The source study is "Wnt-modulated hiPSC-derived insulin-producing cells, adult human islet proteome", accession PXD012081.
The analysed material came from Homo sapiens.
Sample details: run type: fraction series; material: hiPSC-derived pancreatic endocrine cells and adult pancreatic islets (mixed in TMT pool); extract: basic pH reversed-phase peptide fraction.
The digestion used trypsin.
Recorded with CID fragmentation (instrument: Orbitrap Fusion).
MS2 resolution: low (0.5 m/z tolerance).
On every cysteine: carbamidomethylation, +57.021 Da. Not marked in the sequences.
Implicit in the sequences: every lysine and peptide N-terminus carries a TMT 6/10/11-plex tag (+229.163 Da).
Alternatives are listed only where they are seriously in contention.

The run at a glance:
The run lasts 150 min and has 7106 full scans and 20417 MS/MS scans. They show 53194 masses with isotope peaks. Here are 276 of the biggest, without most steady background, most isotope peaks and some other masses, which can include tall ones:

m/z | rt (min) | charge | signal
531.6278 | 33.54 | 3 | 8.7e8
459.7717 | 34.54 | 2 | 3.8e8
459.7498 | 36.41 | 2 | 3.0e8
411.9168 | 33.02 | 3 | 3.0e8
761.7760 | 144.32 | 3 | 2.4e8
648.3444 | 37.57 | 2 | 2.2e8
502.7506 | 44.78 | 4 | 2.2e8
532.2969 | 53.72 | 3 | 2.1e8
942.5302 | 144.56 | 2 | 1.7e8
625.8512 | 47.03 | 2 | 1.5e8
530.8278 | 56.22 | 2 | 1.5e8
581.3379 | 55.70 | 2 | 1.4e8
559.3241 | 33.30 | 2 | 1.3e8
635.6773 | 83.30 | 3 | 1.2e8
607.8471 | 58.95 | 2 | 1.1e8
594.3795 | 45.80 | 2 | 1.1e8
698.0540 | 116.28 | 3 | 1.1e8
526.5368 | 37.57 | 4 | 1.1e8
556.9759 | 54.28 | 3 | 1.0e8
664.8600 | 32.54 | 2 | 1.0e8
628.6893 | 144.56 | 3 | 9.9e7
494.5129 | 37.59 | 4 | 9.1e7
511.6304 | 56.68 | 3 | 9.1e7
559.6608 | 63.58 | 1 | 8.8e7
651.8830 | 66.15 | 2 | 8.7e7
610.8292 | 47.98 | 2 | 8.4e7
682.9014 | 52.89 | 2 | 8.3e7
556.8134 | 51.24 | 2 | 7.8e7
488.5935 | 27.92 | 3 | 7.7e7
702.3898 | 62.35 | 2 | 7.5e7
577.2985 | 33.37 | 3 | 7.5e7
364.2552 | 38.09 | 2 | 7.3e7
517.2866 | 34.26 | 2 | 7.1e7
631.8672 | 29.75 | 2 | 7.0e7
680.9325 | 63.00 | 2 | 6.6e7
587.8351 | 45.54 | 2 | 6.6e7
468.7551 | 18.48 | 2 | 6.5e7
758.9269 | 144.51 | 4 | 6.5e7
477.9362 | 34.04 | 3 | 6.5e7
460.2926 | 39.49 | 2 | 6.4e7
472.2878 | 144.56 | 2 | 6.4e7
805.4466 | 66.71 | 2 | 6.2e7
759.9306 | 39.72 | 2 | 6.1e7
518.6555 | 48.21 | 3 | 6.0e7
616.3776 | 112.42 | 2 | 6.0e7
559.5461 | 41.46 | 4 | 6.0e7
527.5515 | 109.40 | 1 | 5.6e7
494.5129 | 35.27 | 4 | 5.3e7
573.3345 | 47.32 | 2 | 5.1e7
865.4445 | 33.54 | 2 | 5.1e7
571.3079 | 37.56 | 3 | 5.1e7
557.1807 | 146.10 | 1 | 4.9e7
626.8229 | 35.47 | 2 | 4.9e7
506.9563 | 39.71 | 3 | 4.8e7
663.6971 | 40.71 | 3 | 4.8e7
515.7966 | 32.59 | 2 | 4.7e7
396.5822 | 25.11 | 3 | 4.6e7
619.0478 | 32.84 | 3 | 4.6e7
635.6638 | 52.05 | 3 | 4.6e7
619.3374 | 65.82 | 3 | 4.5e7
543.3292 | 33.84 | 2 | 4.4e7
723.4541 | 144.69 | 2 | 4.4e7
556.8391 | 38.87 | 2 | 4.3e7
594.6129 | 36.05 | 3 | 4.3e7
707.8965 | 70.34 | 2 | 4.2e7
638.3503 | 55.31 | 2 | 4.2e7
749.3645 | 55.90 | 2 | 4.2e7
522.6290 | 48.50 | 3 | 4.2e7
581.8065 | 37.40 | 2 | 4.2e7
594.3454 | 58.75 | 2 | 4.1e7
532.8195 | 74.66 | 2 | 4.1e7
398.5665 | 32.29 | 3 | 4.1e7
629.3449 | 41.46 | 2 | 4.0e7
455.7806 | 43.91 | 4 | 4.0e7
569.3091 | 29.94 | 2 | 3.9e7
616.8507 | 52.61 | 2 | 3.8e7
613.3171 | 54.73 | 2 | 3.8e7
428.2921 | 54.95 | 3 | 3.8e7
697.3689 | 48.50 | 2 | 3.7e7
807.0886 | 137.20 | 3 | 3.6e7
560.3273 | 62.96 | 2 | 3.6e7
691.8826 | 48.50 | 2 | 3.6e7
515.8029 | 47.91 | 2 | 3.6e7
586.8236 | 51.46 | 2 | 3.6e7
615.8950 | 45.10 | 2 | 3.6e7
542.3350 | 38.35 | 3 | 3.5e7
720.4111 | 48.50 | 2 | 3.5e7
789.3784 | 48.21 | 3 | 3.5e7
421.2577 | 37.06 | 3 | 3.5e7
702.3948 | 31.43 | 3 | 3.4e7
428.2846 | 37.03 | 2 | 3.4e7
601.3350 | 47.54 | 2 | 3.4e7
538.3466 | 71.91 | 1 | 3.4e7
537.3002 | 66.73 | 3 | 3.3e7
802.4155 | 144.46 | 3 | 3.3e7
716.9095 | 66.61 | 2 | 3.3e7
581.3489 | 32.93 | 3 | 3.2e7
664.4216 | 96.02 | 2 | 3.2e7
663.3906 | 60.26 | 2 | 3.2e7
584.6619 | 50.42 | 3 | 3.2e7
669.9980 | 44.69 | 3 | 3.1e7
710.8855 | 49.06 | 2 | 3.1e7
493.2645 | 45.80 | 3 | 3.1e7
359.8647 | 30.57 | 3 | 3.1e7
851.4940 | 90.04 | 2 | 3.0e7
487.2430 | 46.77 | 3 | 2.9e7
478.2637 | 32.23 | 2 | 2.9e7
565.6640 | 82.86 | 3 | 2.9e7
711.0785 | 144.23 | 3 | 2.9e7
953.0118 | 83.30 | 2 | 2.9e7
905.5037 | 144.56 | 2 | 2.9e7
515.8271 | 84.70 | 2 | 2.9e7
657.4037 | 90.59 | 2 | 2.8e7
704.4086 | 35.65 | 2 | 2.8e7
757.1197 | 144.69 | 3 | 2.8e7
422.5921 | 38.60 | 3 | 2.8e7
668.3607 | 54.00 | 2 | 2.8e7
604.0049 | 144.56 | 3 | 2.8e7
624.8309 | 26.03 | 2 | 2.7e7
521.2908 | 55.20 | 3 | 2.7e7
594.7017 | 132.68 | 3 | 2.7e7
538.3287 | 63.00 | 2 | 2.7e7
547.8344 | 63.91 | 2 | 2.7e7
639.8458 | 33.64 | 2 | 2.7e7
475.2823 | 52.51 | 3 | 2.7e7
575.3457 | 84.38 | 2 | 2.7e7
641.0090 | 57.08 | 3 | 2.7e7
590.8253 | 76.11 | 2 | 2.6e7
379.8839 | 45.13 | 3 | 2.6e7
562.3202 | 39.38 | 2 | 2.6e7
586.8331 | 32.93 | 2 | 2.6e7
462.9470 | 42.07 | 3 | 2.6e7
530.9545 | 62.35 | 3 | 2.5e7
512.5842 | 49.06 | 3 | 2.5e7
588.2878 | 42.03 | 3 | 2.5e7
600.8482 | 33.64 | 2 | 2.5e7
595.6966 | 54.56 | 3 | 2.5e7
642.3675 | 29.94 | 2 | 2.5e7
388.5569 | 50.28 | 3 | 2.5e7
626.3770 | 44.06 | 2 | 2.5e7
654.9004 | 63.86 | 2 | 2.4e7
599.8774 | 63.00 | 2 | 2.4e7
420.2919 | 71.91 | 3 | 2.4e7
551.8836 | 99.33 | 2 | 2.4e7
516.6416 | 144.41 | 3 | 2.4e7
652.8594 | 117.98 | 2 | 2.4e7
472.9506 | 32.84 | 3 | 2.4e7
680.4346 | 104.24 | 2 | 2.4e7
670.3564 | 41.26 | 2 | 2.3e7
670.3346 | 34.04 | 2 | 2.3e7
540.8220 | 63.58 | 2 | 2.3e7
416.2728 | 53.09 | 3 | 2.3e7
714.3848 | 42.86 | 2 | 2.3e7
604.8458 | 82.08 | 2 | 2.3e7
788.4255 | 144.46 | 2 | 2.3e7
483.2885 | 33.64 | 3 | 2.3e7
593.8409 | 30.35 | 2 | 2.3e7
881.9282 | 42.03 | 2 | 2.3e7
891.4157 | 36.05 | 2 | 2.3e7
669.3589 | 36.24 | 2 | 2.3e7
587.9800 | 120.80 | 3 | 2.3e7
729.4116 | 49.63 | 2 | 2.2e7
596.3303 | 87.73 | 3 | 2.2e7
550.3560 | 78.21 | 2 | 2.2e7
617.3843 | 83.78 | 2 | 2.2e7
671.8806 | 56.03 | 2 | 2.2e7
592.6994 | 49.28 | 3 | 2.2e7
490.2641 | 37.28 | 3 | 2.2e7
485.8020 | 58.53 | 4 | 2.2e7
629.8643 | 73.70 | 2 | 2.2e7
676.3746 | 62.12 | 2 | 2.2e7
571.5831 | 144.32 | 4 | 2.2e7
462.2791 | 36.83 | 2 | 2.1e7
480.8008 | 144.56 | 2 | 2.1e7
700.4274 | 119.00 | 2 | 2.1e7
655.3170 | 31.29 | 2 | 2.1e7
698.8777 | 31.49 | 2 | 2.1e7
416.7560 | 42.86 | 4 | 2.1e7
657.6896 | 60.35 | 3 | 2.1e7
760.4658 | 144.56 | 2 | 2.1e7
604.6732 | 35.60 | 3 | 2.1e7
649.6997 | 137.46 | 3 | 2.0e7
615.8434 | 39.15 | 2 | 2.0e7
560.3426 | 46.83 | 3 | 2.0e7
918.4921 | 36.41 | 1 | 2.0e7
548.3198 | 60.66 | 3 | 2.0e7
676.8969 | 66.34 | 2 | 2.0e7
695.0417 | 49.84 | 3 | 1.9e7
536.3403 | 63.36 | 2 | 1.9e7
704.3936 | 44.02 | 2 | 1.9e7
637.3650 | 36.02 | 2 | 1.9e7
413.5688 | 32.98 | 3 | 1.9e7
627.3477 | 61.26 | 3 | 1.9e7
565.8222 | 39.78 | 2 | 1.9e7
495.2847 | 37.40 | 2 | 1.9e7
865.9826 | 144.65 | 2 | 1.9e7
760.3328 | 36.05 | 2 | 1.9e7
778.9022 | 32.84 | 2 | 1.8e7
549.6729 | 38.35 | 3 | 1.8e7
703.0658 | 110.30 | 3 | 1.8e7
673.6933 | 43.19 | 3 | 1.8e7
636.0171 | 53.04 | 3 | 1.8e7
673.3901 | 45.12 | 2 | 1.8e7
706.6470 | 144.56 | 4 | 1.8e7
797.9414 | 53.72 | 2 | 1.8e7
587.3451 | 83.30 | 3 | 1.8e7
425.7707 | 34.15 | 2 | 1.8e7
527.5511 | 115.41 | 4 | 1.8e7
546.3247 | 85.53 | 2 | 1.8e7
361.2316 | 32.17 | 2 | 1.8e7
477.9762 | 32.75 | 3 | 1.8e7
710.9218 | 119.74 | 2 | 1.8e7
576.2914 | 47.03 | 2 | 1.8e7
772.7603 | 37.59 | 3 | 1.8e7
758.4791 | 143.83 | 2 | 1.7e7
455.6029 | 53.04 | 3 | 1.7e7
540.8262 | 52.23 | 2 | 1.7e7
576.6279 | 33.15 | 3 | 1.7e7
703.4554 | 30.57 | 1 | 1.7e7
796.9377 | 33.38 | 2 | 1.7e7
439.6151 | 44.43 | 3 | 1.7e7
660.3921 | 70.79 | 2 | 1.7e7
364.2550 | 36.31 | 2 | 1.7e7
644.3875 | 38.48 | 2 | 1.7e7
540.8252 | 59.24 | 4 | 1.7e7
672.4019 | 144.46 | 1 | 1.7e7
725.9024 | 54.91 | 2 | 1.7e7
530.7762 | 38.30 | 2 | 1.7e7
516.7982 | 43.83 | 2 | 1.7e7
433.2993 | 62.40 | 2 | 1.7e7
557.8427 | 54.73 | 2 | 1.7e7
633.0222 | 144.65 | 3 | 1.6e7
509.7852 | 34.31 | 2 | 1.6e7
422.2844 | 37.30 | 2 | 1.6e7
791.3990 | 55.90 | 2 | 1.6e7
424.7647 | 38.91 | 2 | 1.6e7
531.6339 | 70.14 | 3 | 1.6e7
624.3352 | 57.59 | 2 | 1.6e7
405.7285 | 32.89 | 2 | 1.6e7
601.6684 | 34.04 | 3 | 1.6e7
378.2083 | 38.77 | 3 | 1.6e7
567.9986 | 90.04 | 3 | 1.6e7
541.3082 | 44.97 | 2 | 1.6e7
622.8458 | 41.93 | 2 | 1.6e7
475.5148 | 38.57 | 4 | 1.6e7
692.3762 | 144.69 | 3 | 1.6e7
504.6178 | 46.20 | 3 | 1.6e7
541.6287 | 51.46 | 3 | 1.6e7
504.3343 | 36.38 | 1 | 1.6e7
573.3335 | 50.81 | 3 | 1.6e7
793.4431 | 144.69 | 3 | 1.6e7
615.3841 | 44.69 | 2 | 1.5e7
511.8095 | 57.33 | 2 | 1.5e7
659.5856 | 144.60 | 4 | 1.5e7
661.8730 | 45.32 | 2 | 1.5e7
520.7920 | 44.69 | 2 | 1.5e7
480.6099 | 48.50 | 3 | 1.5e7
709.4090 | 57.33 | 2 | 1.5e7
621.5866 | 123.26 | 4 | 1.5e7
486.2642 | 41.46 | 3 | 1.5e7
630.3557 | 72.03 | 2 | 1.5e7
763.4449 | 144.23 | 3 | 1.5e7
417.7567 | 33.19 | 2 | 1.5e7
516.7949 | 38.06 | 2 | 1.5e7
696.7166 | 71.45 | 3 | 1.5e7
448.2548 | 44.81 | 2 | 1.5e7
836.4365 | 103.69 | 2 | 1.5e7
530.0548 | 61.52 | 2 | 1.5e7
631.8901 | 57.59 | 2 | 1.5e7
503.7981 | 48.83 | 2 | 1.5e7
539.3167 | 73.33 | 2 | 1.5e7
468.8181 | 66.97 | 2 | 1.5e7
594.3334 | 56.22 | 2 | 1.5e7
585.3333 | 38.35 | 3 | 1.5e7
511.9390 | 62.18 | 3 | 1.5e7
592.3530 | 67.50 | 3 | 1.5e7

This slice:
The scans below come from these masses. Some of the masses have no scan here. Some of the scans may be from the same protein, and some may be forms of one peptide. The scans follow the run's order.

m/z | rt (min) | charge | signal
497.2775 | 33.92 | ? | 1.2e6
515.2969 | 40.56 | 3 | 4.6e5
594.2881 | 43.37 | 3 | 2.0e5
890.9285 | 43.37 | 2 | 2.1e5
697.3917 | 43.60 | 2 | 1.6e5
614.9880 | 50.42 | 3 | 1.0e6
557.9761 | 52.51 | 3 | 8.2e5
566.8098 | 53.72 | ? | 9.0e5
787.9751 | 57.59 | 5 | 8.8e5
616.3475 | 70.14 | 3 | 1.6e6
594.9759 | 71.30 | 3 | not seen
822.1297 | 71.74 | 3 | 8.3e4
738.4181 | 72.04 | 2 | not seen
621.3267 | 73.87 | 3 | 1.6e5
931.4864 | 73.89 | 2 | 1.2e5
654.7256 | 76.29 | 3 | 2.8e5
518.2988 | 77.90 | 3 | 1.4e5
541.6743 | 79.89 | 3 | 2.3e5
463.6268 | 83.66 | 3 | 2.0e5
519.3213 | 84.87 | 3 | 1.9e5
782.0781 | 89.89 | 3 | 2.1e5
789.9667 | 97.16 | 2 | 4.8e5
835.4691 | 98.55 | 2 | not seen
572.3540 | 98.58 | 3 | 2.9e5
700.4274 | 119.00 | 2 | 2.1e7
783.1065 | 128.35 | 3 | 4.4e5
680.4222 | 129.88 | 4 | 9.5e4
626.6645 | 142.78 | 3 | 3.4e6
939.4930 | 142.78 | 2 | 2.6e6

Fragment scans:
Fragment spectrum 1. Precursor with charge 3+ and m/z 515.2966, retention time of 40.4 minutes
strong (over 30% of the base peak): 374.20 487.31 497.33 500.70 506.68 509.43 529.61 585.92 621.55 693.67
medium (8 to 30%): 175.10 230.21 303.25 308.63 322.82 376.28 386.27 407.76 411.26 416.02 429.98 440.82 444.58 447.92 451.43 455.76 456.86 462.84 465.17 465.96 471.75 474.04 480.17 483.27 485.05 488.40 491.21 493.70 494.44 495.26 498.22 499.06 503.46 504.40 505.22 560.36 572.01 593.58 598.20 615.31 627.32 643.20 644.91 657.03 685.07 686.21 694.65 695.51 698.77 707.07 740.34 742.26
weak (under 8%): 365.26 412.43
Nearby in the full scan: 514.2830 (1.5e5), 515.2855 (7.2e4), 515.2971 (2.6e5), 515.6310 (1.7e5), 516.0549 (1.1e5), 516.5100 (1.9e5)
Top hit: ERELTAQIAAGR, probability 99%
Peak annotations: y1 (175.10) | y3 (303.25) | b3^2 (322.82) | y4 (374.20) | b6^2 (465.17) | y5 (487.31) | y5 isotope (488.40) | b2-18 (497.33) | b2-18 isotope (498.22) | parent-18^3 (509.43) | b7^2 (529.61) | b8^2 (585.92) | y11^2 (593.58) | y6 (615.31) | b9^2 (621.55) | b3-17 (627.32) | b10^2 (657.03)

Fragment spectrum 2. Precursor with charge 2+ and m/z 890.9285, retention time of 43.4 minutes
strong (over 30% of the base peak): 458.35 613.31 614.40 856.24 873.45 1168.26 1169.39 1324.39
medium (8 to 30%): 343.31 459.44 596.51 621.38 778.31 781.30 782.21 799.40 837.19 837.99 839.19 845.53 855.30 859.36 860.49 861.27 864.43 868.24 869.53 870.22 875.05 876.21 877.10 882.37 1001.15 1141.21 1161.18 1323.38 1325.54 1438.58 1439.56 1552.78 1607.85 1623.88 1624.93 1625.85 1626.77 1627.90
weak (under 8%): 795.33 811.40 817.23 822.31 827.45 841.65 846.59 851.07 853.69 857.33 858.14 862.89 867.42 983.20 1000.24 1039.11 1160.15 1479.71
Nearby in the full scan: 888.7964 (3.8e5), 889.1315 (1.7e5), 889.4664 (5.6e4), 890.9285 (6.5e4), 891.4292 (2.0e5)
Top hit: LDYCGGSGEPGGVQR, probability 99%
Peak annotations: b1 (343.31) | b2 (458.35) | y6 (613.31) | b3 (621.38) | b4 (781.30) | y8 (799.40) | a6 (867.42) | y11 (1000.24) | b9 (1168.26) | y13 (1323.38) | y14 (1438.58)

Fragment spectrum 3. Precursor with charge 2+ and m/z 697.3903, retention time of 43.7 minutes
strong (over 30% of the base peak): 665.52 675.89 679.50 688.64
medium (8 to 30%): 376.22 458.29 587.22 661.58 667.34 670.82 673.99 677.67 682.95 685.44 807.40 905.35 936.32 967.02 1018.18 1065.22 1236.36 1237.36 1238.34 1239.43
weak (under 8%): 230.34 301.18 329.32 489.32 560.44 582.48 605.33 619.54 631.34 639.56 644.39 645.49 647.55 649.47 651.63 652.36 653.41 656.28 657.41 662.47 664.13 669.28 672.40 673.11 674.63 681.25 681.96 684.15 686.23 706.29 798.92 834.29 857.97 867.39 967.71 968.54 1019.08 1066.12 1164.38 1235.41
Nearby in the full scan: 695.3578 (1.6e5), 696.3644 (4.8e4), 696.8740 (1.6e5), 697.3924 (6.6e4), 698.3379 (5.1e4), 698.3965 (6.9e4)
Top hit: VEESCAIK, probability 99%
Peak annotations: a1 (301.18) | b1 (329.32) | y1 (376.22) | b2 (458.29) | y2 (489.32) | y3 (560.44) | b3 (587.22) | b4-18 (656.28) | parent-18^2 (688.64) | y5 (807.40) | b5 (834.29) | b6 (905.35) | y6 (936.32) | b7 (1018.18) | b7 isotope (1019.08) | y7 (1065.22) | y7 isotope (1066.12)

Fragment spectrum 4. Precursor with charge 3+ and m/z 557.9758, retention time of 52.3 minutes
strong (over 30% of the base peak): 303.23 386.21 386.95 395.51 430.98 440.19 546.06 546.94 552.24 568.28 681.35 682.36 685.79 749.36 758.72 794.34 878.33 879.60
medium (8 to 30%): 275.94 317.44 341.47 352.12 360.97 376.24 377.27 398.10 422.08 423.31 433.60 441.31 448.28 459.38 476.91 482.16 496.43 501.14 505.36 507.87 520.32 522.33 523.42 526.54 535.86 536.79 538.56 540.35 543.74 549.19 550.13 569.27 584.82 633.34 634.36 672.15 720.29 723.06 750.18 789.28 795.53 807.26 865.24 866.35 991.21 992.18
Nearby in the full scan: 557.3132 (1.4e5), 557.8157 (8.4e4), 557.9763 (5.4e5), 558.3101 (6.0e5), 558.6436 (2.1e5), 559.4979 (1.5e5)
Top hit: AFGQSSALLQHQR, probability 99%
Peak annotations: y2 (303.23) | y3 (440.19) | y3 isotope (441.31) | b2 (448.28) | y8^2 (476.91) | b8^2 (496.43) | b3 (505.36) | y9^2 (520.32) | parent-18^3 (552.24) | y4 (568.28) | y4 isotope (569.27) | b4 (633.34) | b4 isotope (634.36) | y5 (681.35) | y5 isotope (682.36) | b5 (720.29) | b12^2 (749.36) | y6 (794.34) | y6 isotope (795.53) | b7 (878.33)

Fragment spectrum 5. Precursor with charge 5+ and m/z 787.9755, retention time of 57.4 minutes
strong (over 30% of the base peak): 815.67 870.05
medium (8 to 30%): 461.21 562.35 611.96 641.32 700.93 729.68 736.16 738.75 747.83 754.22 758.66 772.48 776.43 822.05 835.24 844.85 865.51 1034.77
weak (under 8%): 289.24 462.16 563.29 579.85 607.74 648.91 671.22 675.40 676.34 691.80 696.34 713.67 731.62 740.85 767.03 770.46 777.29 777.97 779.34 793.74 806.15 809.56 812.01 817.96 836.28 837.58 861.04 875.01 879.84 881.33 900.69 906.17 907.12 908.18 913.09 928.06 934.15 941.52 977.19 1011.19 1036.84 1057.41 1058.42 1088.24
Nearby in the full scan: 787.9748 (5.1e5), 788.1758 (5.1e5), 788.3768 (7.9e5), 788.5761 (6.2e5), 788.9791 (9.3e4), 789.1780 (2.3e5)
Top hit: KAAEAHVDAHYYEQNEQPTGTCAACITGDNR, probability 99%
Peak annotations: y2 (289.24) | y4 (461.21) | y4 isotope (462.16) | y5 (562.35) | y5 isotope (563.29) | y6 (675.40) | y6 isotope (676.34) | b3 or b15^3 (729.68) | b10-18^2 (736.16) | b16^3 (772.48) | b24^3 (1034.77)

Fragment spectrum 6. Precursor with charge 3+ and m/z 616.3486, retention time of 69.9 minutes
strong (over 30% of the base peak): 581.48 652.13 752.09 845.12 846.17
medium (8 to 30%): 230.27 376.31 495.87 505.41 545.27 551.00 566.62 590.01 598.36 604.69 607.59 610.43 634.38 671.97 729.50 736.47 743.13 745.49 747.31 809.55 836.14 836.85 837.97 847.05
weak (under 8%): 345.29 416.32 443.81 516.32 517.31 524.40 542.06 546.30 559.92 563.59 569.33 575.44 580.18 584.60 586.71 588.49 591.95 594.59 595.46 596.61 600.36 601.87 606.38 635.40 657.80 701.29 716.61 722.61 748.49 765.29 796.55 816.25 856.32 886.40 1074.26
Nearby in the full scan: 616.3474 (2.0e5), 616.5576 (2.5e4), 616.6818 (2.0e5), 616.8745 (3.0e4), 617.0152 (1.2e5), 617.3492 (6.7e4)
Top hit: DAEALSQRLEEK, probability 99%
Peak annotations: b1 (345.29) | y1 (376.31) | b2 (416.32) | y2 (505.41) | y6^2 (516.32) | a3 (517.31) | b3 (545.27) | b3 isotope (546.30) | b8^2 or y7-18^2 (551.00) | y7^2 (559.92) | b4-18 or b9-18^2 (598.36) | b9^2 or y8-18^2 (607.59) | parent-18^3 (610.43) | y3 (634.38) | y3 isotope (635.40) | y9^2 (652.13) | b10^2 (671.97) | y10^2 (716.61) | b5 or y4-18 (729.50) | b11^2 (736.47) | y11-18^2 (743.13) | y11^2 (752.09)

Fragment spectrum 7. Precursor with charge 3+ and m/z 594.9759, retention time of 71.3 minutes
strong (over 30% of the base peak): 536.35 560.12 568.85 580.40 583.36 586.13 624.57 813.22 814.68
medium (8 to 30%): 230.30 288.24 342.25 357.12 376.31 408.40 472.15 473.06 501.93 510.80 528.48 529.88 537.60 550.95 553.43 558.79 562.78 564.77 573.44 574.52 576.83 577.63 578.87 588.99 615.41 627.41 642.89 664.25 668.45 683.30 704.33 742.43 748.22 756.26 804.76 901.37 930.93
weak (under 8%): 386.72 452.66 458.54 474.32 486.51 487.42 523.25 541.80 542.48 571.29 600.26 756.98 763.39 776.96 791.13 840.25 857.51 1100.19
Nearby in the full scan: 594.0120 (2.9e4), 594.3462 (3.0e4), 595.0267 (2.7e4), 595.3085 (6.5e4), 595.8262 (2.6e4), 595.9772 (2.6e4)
Top hit: AVQVDDDQFCK, probability 90%
Peak annotations: y3^2 (342.25) | y1 (376.31) | b3 (528.48) | y2 (536.35) | b8-18^2 (541.80) | b8^2 (550.95) | b9-18^2 (615.41) | b9^2 (624.57) | b4 (627.41) | y3 (683.30) | b10^2 (704.33) | b5 (742.43) | b6 (857.51)

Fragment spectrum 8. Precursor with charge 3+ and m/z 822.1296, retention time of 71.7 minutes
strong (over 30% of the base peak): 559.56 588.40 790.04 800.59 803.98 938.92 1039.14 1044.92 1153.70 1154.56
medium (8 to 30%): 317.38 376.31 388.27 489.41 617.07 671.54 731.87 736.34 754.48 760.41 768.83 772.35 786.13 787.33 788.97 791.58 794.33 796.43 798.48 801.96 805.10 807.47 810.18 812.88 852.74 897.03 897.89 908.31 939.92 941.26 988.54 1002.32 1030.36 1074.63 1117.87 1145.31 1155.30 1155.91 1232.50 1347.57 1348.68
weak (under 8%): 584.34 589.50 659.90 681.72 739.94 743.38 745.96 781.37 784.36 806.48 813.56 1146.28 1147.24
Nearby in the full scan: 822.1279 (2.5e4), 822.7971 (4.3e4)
Top hit: SAPVSTTETEDKGDVIK, probability 99%
Peak annotations: y1 (376.31) | b2 (388.27) | y2 (489.41) | y6^2 (559.56) | b4 (584.34) | y3 (588.40) | y3 isotope (589.50) | b10^2 or y7^2 (617.07) | b5 (671.54) | y8^2 (681.72) | y9^2 (731.87) | y5-17 (743.38) | b6-18 (754.48) | y5 (760.41) | b6 (772.35) | y10^2 (796.43) | y12^2 (897.89) | b14^2 (938.92) | y13^2 (941.26) | b15^2 (988.54) | b8 (1002.32) | y15^2 (1039.14) | b16^2 (1044.92) | y16^2 (1074.63) | y6 (1117.87) | b10 (1232.50) | b11 (1347.57) | b11 isotope (1348.68)

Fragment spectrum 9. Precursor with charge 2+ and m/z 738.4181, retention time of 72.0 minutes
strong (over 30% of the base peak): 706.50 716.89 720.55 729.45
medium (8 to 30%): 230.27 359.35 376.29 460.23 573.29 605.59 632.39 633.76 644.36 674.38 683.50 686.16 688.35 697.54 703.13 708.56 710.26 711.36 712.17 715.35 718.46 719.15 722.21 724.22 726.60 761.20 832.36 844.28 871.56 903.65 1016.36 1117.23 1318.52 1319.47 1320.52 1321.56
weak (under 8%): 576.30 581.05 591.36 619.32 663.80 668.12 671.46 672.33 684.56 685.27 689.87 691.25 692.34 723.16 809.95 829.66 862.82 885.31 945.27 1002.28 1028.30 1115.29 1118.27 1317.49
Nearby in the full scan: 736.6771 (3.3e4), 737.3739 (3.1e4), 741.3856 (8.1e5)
Top hit: ETLAAETGLSVR, probability 99%
Peak annotations: b1 (359.35) | b2 (460.23) | b3 (573.29) | y6 (632.39) | b4 (644.36) | b5-18 (697.54) | b5 (715.35) | parent-18^2 (729.45) | y7 (761.20) | y8 (832.36) | b6 (844.28) | y9-18 (885.31) | y9 (903.65) | b7 (945.27) | b8 (1002.28) | y10 (1016.36)

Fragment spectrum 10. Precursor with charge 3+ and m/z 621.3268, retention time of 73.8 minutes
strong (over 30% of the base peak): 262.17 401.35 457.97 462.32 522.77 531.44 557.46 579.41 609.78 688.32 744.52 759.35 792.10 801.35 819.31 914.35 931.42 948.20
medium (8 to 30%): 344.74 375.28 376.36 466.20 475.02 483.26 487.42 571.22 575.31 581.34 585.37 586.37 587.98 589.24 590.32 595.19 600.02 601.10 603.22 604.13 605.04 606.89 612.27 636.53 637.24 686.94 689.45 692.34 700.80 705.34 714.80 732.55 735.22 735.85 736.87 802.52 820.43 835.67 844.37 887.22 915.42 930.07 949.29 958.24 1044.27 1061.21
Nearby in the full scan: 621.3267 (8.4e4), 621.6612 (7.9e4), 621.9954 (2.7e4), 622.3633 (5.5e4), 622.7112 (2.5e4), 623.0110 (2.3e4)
Top hit: NCAILIENDQSISR, probability 99%
Peak annotations: y2 (262.17) | y3 (375.28) | y4 (462.32) | y8^2 (475.02) | b7^2 (522.77) | y9^2 (531.44) | b3 (575.31) | b8^2 (579.41) | y10^2 (587.98) | y5 (590.32) | b4 (688.32) | b4 isotope (689.45) | b10^2 (700.80) | y6 (705.34) | b11^2 (744.52) | b12-18^2 (792.10) | b5 or b12^2 (801.35) | y7 (819.31) | y7 isotope (820.43) | b13^2 (844.37) | b6 (914.35) | b6 isotope (915.42) | y8 (948.20) | y8 isotope (949.29)

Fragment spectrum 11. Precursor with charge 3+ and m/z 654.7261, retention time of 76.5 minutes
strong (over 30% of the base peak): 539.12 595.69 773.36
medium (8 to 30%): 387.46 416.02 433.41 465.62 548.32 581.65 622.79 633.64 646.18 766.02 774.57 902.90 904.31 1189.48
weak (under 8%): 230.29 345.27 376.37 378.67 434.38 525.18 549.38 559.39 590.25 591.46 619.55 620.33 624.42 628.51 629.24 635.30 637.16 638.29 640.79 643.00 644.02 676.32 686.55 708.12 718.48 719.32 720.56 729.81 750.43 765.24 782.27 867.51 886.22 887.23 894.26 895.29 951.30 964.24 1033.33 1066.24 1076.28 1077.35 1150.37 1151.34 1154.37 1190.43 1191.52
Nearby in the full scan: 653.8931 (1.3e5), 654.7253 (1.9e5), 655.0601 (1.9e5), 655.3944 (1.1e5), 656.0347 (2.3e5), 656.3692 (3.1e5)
Top hit: NKEVFIPQDGK, probability 99%
Peak annotations: y1 (376.37) | y5^2 (387.46) | b3^2 (416.02) | y2 (433.41) | y2 isotope (434.38) | b4^2 (465.62) | b5^2 (539.12) | y3 (548.32) | y3 isotope (549.38) | b6^2 (595.69) | y9-17^2 or y9-18^2 (622.79) | b7^2 (644.02) | y4 (676.32) | b8^2 (708.12) | y5 (773.36) | b6 (1189.48) | b6 isotope (1190.43)

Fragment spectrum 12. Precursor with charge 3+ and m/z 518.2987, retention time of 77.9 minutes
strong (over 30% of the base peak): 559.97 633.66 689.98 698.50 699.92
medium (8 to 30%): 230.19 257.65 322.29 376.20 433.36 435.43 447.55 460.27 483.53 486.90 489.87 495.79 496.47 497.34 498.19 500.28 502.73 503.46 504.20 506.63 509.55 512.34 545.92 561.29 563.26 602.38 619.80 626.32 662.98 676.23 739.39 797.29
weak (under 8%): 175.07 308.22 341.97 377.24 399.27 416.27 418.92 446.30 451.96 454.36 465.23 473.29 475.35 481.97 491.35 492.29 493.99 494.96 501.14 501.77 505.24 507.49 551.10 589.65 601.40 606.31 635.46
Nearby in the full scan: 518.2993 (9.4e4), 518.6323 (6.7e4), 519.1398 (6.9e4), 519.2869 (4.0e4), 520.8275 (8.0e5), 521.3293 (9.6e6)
Top hit: QRELYAQFLR, probability 99%
Peak annotations: y1 (175.07) | b2^2 (257.65) | b3^2 (322.29) | b5^2 (460.27) | b6-18^2 (486.90) | b6^2 (495.79) | b2-17 (497.34) | b7^2 (559.97) | y4 (563.26) | b3-17 (626.32) | b8^2 (633.66) | b9^2 (689.98) | b4-17 (739.39) | y6 (797.29)

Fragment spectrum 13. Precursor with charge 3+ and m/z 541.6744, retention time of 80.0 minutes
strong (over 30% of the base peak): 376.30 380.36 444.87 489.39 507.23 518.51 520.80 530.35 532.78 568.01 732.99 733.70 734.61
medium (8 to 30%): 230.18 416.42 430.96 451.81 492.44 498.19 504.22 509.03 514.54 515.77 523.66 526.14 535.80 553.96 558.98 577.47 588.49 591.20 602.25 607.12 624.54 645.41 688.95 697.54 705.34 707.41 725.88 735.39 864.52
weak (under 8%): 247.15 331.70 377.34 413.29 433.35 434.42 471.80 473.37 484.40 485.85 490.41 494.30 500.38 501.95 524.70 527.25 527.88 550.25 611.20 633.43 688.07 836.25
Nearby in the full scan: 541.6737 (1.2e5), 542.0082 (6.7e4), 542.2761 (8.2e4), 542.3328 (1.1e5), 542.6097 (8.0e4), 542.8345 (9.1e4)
Top hit: KGDEFVLK, probability 99%
Peak annotations: y1 (376.30) | y1 isotope (377.34) | b3^2 (380.36) | b4^2 (444.87) | y2 (489.39) | b5^2 (518.51) | parent-18^3 (535.80) | b6-18^2 (558.98) | b6^2 (568.01) | y3 (588.49) | b7^2 (624.54) | y5 (864.52)

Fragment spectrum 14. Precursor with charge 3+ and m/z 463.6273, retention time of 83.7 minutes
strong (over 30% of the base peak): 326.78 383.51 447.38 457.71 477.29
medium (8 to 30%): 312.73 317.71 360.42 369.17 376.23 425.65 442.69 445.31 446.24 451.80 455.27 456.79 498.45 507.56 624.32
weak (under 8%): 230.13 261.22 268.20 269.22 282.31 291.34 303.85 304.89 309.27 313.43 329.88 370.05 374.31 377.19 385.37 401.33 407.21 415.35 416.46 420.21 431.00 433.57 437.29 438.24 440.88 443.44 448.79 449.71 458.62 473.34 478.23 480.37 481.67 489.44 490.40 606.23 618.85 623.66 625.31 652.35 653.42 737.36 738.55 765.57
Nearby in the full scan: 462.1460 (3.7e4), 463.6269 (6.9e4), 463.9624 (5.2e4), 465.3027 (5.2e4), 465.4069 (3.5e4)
Top hit: LHTALFTK, probability 99%
Peak annotations: y3^2 (312.73) | b4-18^2 (317.71) | b4^2 (326.78) | y4-18^2 (360.42) | y4^2 (369.17) | y1 (376.23) | y1 isotope (377.19) | b5^2 (383.51) | y6-18^2 (446.24) | y6^2 (455.27) | b6^2 (456.79) | parent-18^3 (457.71) | y2 (477.29) | y2 isotope (478.23) | b2 (480.37) | b7-18^2 (498.45) | b7^2 (507.56) | y3 (624.32) | y3 isotope (625.31) | b4 (652.35) | b4 isotope (653.42) | y4 (737.36) | y4 isotope (738.55)

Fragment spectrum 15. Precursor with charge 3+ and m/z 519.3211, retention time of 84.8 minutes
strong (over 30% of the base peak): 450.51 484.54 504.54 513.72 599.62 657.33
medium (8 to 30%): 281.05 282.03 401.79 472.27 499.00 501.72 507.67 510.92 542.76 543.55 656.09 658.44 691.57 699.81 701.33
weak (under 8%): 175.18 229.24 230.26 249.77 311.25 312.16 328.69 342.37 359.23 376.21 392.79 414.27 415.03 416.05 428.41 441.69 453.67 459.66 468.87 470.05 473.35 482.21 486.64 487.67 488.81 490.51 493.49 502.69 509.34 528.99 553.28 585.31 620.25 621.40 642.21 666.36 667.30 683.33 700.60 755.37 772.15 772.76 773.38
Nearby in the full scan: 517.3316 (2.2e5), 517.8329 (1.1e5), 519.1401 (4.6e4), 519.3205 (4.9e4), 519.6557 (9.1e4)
Top hit: RIALTDNALIAR, probability 99%
Peak annotations: y1 (175.18) | y3 (359.23) | b6^2 (450.51) | y4 (472.27) | b7^2 (507.67) | b8^2 (542.76) | b3-17 (553.28) | b9^2 (599.62) | b10^2 (656.09) | y6 (657.33) | y6 isotope (658.44) | b4-17 (666.36) | b4-17 isotope (667.30) | b11^2 (691.57)

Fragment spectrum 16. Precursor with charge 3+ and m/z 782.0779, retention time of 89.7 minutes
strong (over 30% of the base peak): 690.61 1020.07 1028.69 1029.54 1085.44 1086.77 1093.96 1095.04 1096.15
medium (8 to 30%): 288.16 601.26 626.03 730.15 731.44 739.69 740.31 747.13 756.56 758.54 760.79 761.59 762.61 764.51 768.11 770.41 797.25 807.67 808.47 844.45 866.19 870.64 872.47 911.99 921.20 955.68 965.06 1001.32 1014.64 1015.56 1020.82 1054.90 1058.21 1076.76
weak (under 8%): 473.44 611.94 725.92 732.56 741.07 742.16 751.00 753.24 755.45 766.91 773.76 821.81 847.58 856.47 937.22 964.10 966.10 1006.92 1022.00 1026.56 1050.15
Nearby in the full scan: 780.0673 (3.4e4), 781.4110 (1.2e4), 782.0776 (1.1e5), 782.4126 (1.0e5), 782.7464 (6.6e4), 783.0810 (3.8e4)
Top hit: NQEEYKEVNFTSELR, probability 99%
Peak annotations: y2 (288.16) | b3 (601.26) | b6^2 (626.03) | b7^2 (690.61) | b4 (730.15) | b8^2 (740.31) | b9^2 (797.25) | y7 (866.19) | b10^2 (870.64) | y12^2 (872.47) | b11-18^2 (911.99) | b11^2 (921.20) | y13^2 (937.22) | y14^2 (1001.32) | b13-18^2 (1020.07) | b13^2 (1028.69) | b14^2 (1085.44)

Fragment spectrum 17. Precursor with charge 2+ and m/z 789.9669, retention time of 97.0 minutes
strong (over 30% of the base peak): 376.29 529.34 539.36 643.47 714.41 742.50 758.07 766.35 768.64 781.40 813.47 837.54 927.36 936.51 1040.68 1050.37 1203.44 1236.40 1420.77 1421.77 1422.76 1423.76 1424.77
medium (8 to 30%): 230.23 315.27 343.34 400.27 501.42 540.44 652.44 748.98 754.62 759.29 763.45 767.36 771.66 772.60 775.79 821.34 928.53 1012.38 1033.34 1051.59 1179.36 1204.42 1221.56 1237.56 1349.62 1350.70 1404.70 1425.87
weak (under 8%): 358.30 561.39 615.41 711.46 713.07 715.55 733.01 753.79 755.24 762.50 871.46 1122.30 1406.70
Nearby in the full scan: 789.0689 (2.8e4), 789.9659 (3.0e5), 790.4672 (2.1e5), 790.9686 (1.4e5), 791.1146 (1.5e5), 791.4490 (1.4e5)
Top hit: LGENVANIYK, probability 99%
Peak annotations: a1 (315.27) | b1 (343.34) | y1-18 (358.30) | y1 (376.29) | b2 (400.27) | a3 (501.42) | b3 (529.34) | y2 (539.36) | y2 isotope (540.44) | a4 (615.41) | b4 (643.47) | y3 (652.44) | b5 (742.50) | y4 (766.35) | y4 isotope (767.36) | parent-18^2 (781.40) | b6 (813.47) | y5 (837.54) | b7 (927.36) | b7 isotope (928.53) | y6 (936.51) | b8 (1040.68) | y7 (1050.37) | b9 (1203.44) | b9 isotope (1204.42) | y9 (1236.40) | y9 isotope (1237.56)

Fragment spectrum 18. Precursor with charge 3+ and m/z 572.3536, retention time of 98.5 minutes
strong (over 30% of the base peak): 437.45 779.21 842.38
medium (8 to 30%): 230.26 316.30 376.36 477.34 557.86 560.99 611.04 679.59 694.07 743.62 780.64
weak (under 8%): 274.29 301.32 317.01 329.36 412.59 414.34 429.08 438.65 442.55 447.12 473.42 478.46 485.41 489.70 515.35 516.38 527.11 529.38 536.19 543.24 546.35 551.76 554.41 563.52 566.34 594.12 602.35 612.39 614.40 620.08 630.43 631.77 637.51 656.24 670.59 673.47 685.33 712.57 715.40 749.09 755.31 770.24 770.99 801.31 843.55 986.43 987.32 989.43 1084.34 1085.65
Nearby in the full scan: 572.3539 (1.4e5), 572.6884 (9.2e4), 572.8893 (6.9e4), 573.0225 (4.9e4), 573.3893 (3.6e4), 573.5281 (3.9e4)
Top hit: VLSTPDLEVRK, probability 99%
Peak annotations: y3^2 (316.30) | b1 (329.36) | y1 (376.36) | y5^2 (437.45) | b2 (442.55) | y2-17 (515.35) | b3 (529.38) | y8^2 (594.12) | b4-18 (612.39) | y3-17 (614.40) | b4 (630.43) | y9^2 (637.51) | b10^2 (670.59) | y10^2 (694.07) | y4-17 (743.62) | b6 (842.38) | b6 isotope (843.55) | y7 (1085.65)

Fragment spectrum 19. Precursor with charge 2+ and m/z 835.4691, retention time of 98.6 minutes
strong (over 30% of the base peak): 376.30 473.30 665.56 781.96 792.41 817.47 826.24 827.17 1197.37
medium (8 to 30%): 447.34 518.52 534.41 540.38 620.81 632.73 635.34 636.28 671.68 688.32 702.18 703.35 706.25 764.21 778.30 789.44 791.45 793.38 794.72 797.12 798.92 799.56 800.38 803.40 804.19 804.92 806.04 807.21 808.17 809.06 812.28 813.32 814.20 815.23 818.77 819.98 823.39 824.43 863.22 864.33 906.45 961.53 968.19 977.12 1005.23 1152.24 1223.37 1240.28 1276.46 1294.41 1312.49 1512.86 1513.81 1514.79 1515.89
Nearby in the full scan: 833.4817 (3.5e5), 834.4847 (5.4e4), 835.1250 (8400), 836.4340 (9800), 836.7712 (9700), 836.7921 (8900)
Top hit: QDYQQLFAAK, probability 99%
Peak annotations: y1 (376.30) | y2 (447.34) | b2 (473.30) | b3 (636.28) | y4 (665.56) | b4 (764.21) | y5 (778.30) | parent-18^2 (826.24) | parent-17^2 (827.17) | y6 (906.45) | b6 (1005.23) | b7 (1152.24) | y8 (1197.37) | b8 (1223.37) | b9-18 (1276.46) | b9 (1294.41) | y9 (1312.49)

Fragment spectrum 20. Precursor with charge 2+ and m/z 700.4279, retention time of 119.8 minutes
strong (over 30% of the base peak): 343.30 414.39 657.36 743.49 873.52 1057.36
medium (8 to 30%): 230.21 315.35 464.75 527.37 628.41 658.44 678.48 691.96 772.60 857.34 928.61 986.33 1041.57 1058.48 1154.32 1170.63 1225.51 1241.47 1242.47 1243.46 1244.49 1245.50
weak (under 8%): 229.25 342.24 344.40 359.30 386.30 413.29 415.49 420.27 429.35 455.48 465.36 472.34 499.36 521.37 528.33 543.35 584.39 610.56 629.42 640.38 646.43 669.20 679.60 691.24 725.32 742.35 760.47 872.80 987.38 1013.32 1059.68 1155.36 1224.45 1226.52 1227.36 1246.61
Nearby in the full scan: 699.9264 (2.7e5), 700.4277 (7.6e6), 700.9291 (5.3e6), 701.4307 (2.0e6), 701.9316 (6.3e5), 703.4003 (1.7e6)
Compared with scan 15, the neutral mass is about 156.10 Da lighter. The peaks in common include scan 15's y3, y4 and y6.
Top hit: IALTDNALIAR, probability 99%
Peak annotations: y2-17 (229.25) | a1 (315.35) | y3-17 (342.24) | b1 (343.30) | y3 (359.30) | a2 (386.30) | b2 (414.39) | b2 isotope (415.49) | y4 (472.34) | a3 (499.36) | b3 (527.37) | b3 isotope (528.33) | y5 (543.35) | b4-18 (610.56) | b4 (628.41) | b4 isotope (629.42) | y6-17 (640.38) | y6 (657.36) | y6 isotope (658.44) | b5-18 (725.32) | b5 (743.49) | y7 (772.60) | b6 (857.34) | y8 (873.52) | b7 (928.61) | y9 (986.33) | y9 isotope (987.38) | b8 (1041.57) | y10 (1057.36) | y10 isotope (1058.48) | b10 (1225.51) | b10 isotope (1226.52)

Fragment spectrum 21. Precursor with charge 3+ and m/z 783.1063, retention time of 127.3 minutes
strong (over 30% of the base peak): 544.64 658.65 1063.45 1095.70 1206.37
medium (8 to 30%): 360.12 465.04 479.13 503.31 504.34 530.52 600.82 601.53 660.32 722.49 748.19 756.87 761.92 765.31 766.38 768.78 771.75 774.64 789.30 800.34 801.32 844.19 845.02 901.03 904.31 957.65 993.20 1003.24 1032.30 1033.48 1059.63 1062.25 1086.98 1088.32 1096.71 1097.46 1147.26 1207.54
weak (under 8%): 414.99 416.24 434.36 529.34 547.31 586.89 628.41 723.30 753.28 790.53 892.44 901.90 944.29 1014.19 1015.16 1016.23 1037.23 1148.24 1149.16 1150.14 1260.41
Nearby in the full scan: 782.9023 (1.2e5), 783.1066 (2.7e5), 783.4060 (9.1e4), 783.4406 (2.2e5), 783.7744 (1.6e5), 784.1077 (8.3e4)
Top hit: LKQQMLDQDELLASTR, probability 99%
Peak annotations: b3^2 (414.99) | y4-18 (416.24) | y4 (434.36) | b4^2 (479.13) | y5-18 (529.34) | b5^2 (544.64) | y5 (547.31) | b6^2 (600.82) | b7^2 (658.65) | y6 (660.32) | b8^2 (722.49) | y7 (789.30) | b11^2 (901.03) | y8 (904.31) | b12^2 (957.65) | b13^2 (993.20) | y15^2 (1003.24) | a5 (1059.63) | b15^2 (1086.98)

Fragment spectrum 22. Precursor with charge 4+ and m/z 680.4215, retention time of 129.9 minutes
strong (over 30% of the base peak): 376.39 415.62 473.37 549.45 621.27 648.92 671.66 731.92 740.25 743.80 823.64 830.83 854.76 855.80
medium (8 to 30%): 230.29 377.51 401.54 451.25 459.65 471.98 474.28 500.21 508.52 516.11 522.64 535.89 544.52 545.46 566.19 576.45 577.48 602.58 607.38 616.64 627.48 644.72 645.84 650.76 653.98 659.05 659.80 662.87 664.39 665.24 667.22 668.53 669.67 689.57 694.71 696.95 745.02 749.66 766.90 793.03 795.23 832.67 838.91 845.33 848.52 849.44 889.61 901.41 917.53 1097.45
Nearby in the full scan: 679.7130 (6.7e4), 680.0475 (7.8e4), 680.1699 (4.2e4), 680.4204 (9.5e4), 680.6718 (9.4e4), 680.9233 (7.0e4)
Top hit: IKELTSTCSPIISKPK, probability 99%
Peak annotations: y1 (376.39) | b3^2 (415.62) | b4^2 (471.98) | y2 (473.37) | y2 isotope (474.28) | y5^2 (516.11) | b5^2 (522.64) | b6^2 (566.19) | b7^2 (616.64) | y7^2 (621.27) | y8^2 (664.39) | b9^2 (740.25) | y10^2 (795.23) | y3 (830.83) | y11^2 (838.91) | b11^2 (845.33) | y4 (917.53)

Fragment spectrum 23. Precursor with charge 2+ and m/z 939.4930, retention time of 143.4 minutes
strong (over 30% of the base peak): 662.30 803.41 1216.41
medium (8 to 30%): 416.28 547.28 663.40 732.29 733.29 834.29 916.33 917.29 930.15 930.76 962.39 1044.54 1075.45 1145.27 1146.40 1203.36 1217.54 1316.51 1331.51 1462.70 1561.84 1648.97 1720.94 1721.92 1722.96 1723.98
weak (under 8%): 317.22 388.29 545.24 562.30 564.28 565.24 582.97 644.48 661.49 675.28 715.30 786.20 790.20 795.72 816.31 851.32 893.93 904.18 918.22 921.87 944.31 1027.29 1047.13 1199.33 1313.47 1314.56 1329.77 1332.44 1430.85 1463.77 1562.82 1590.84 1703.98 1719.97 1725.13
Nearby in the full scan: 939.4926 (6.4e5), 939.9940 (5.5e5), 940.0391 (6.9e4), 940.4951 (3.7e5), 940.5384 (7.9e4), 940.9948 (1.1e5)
Top hit: SVMDATQIAGLNCLR, probability 99%
Peak annotations: b1 (317.22) | a2 (388.29) | b2 (416.28) | y4-17 (545.24) | b3 (547.28) | y4 (562.30) | y10-18^2 (564.28) | b4 (662.30) | b4 isotope (663.40) | y5 (675.28) | y6 (732.29) | y7-17 (786.20) | y7 (803.41) | b6-18 (816.31) | b6 (834.29) | y8 (916.33) | y8 isotope (917.29) | b7-18 (944.31) | b7 (962.39) | y9 (1044.54) | b8 (1075.45) | y10 (1145.27) | b9 (1146.40) | b10 (1203.36) | y11 (1216.41) | y11 isotope (1217.54) | y12-18 (1313.47) | b11 (1316.51) | y12 (1331.51) | y12 isotope (1332.44) | b12 (1430.85) | y13 (1462.70) | y13 isotope (1463.77) | y14 (1561.84) | y14 isotope (1562.82) | b13 (1590.84) | b14 (1703.98)

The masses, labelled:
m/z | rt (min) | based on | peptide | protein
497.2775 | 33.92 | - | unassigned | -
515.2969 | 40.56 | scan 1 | ERELTAQIAAGR | ABCF3
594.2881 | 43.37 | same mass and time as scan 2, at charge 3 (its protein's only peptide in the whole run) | LDYCGGSGEPGGVQR | SHB (rests on one peptide)
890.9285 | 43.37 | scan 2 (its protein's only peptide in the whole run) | LDYCGGSGEPGGVQR | SHB (rests on one peptide)
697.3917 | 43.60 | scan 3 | VEESCAIK | ZCCHC8
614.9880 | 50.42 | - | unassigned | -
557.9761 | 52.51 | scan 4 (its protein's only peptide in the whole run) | AFGQSSALLQHQR | ZNF358 (rests on one peptide)
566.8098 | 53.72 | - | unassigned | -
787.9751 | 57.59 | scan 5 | KAAEAHVDAHYYEQNEQPTGTCAACITGDNR | ADK
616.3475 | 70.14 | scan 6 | DAEALSQRLEEK | MYH10
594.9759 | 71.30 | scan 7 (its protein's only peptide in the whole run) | AVQVDDDQFCK | SIKE1 (rests on one peptide)
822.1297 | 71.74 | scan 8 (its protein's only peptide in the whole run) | SAPVSTTETEDKGDVIK | VPS13A (rests on one peptide)
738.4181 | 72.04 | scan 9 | ETLAAETGLSVR | LMX1B (or a close relative)
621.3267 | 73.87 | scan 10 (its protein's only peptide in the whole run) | NCAILIENDQSISR | NBN (rests on one peptide)
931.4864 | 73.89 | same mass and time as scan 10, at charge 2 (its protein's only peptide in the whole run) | NCAILIENDQSISR | NBN (rests on one peptide)
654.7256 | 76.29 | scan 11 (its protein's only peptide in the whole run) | NKEVFIPQDGK | CARS1 (rests on one peptide)
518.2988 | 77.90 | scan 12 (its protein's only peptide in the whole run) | QRELYAQFLR | TBC1D13 (rests on one peptide)
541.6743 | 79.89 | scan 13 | KGDEFVLK | LMX1B (or a close relative)
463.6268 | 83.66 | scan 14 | LHTALFTK | PREX1
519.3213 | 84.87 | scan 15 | RIALTDNALIAR | RPL7
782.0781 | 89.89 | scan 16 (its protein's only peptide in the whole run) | NQEEYKEVNFTSELR | TPX2 (rests on one peptide)
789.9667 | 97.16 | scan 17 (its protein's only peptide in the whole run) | LGENVANIYK | FBXO7 (rests on one peptide)
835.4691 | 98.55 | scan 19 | QDYQQLFAAK | LMX1B
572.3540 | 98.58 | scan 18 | VLSTPDLEVRK | COPB1
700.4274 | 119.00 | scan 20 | IALTDNALIAR | RPL7
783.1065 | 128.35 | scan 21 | LKQQMLDQDELLASTR | KIF5C
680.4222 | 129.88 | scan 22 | IKELTSTCSPIISKPK | HSPA4
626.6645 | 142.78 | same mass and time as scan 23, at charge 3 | SVMDATQIAGLNCLR | HSPA4
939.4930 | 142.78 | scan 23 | SVMDATQIAGLNCLR | HSPA4

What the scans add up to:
- Scans 9, 13 and 19: 3 peptides of LIM homeobox transcription factor 1-beta (LMX1B, O60663). These scans cover residues 105-114, 152-159 and 250-261 of its 402 residues. 2 of the peptides could also come from a close relative.
- Scans 15 and 20: 2 peptides of Large ribosomal subunit protein uL30 (RPL7, P18124). These scans cover residues 166-177 of its 248 residues.
- Scans 22 and 23: 2 peptides of Heat shock 70 kDa protein 4 (HSPA4, P34932). These scans cover residues 155-169 and 772-787 of its 840 residues.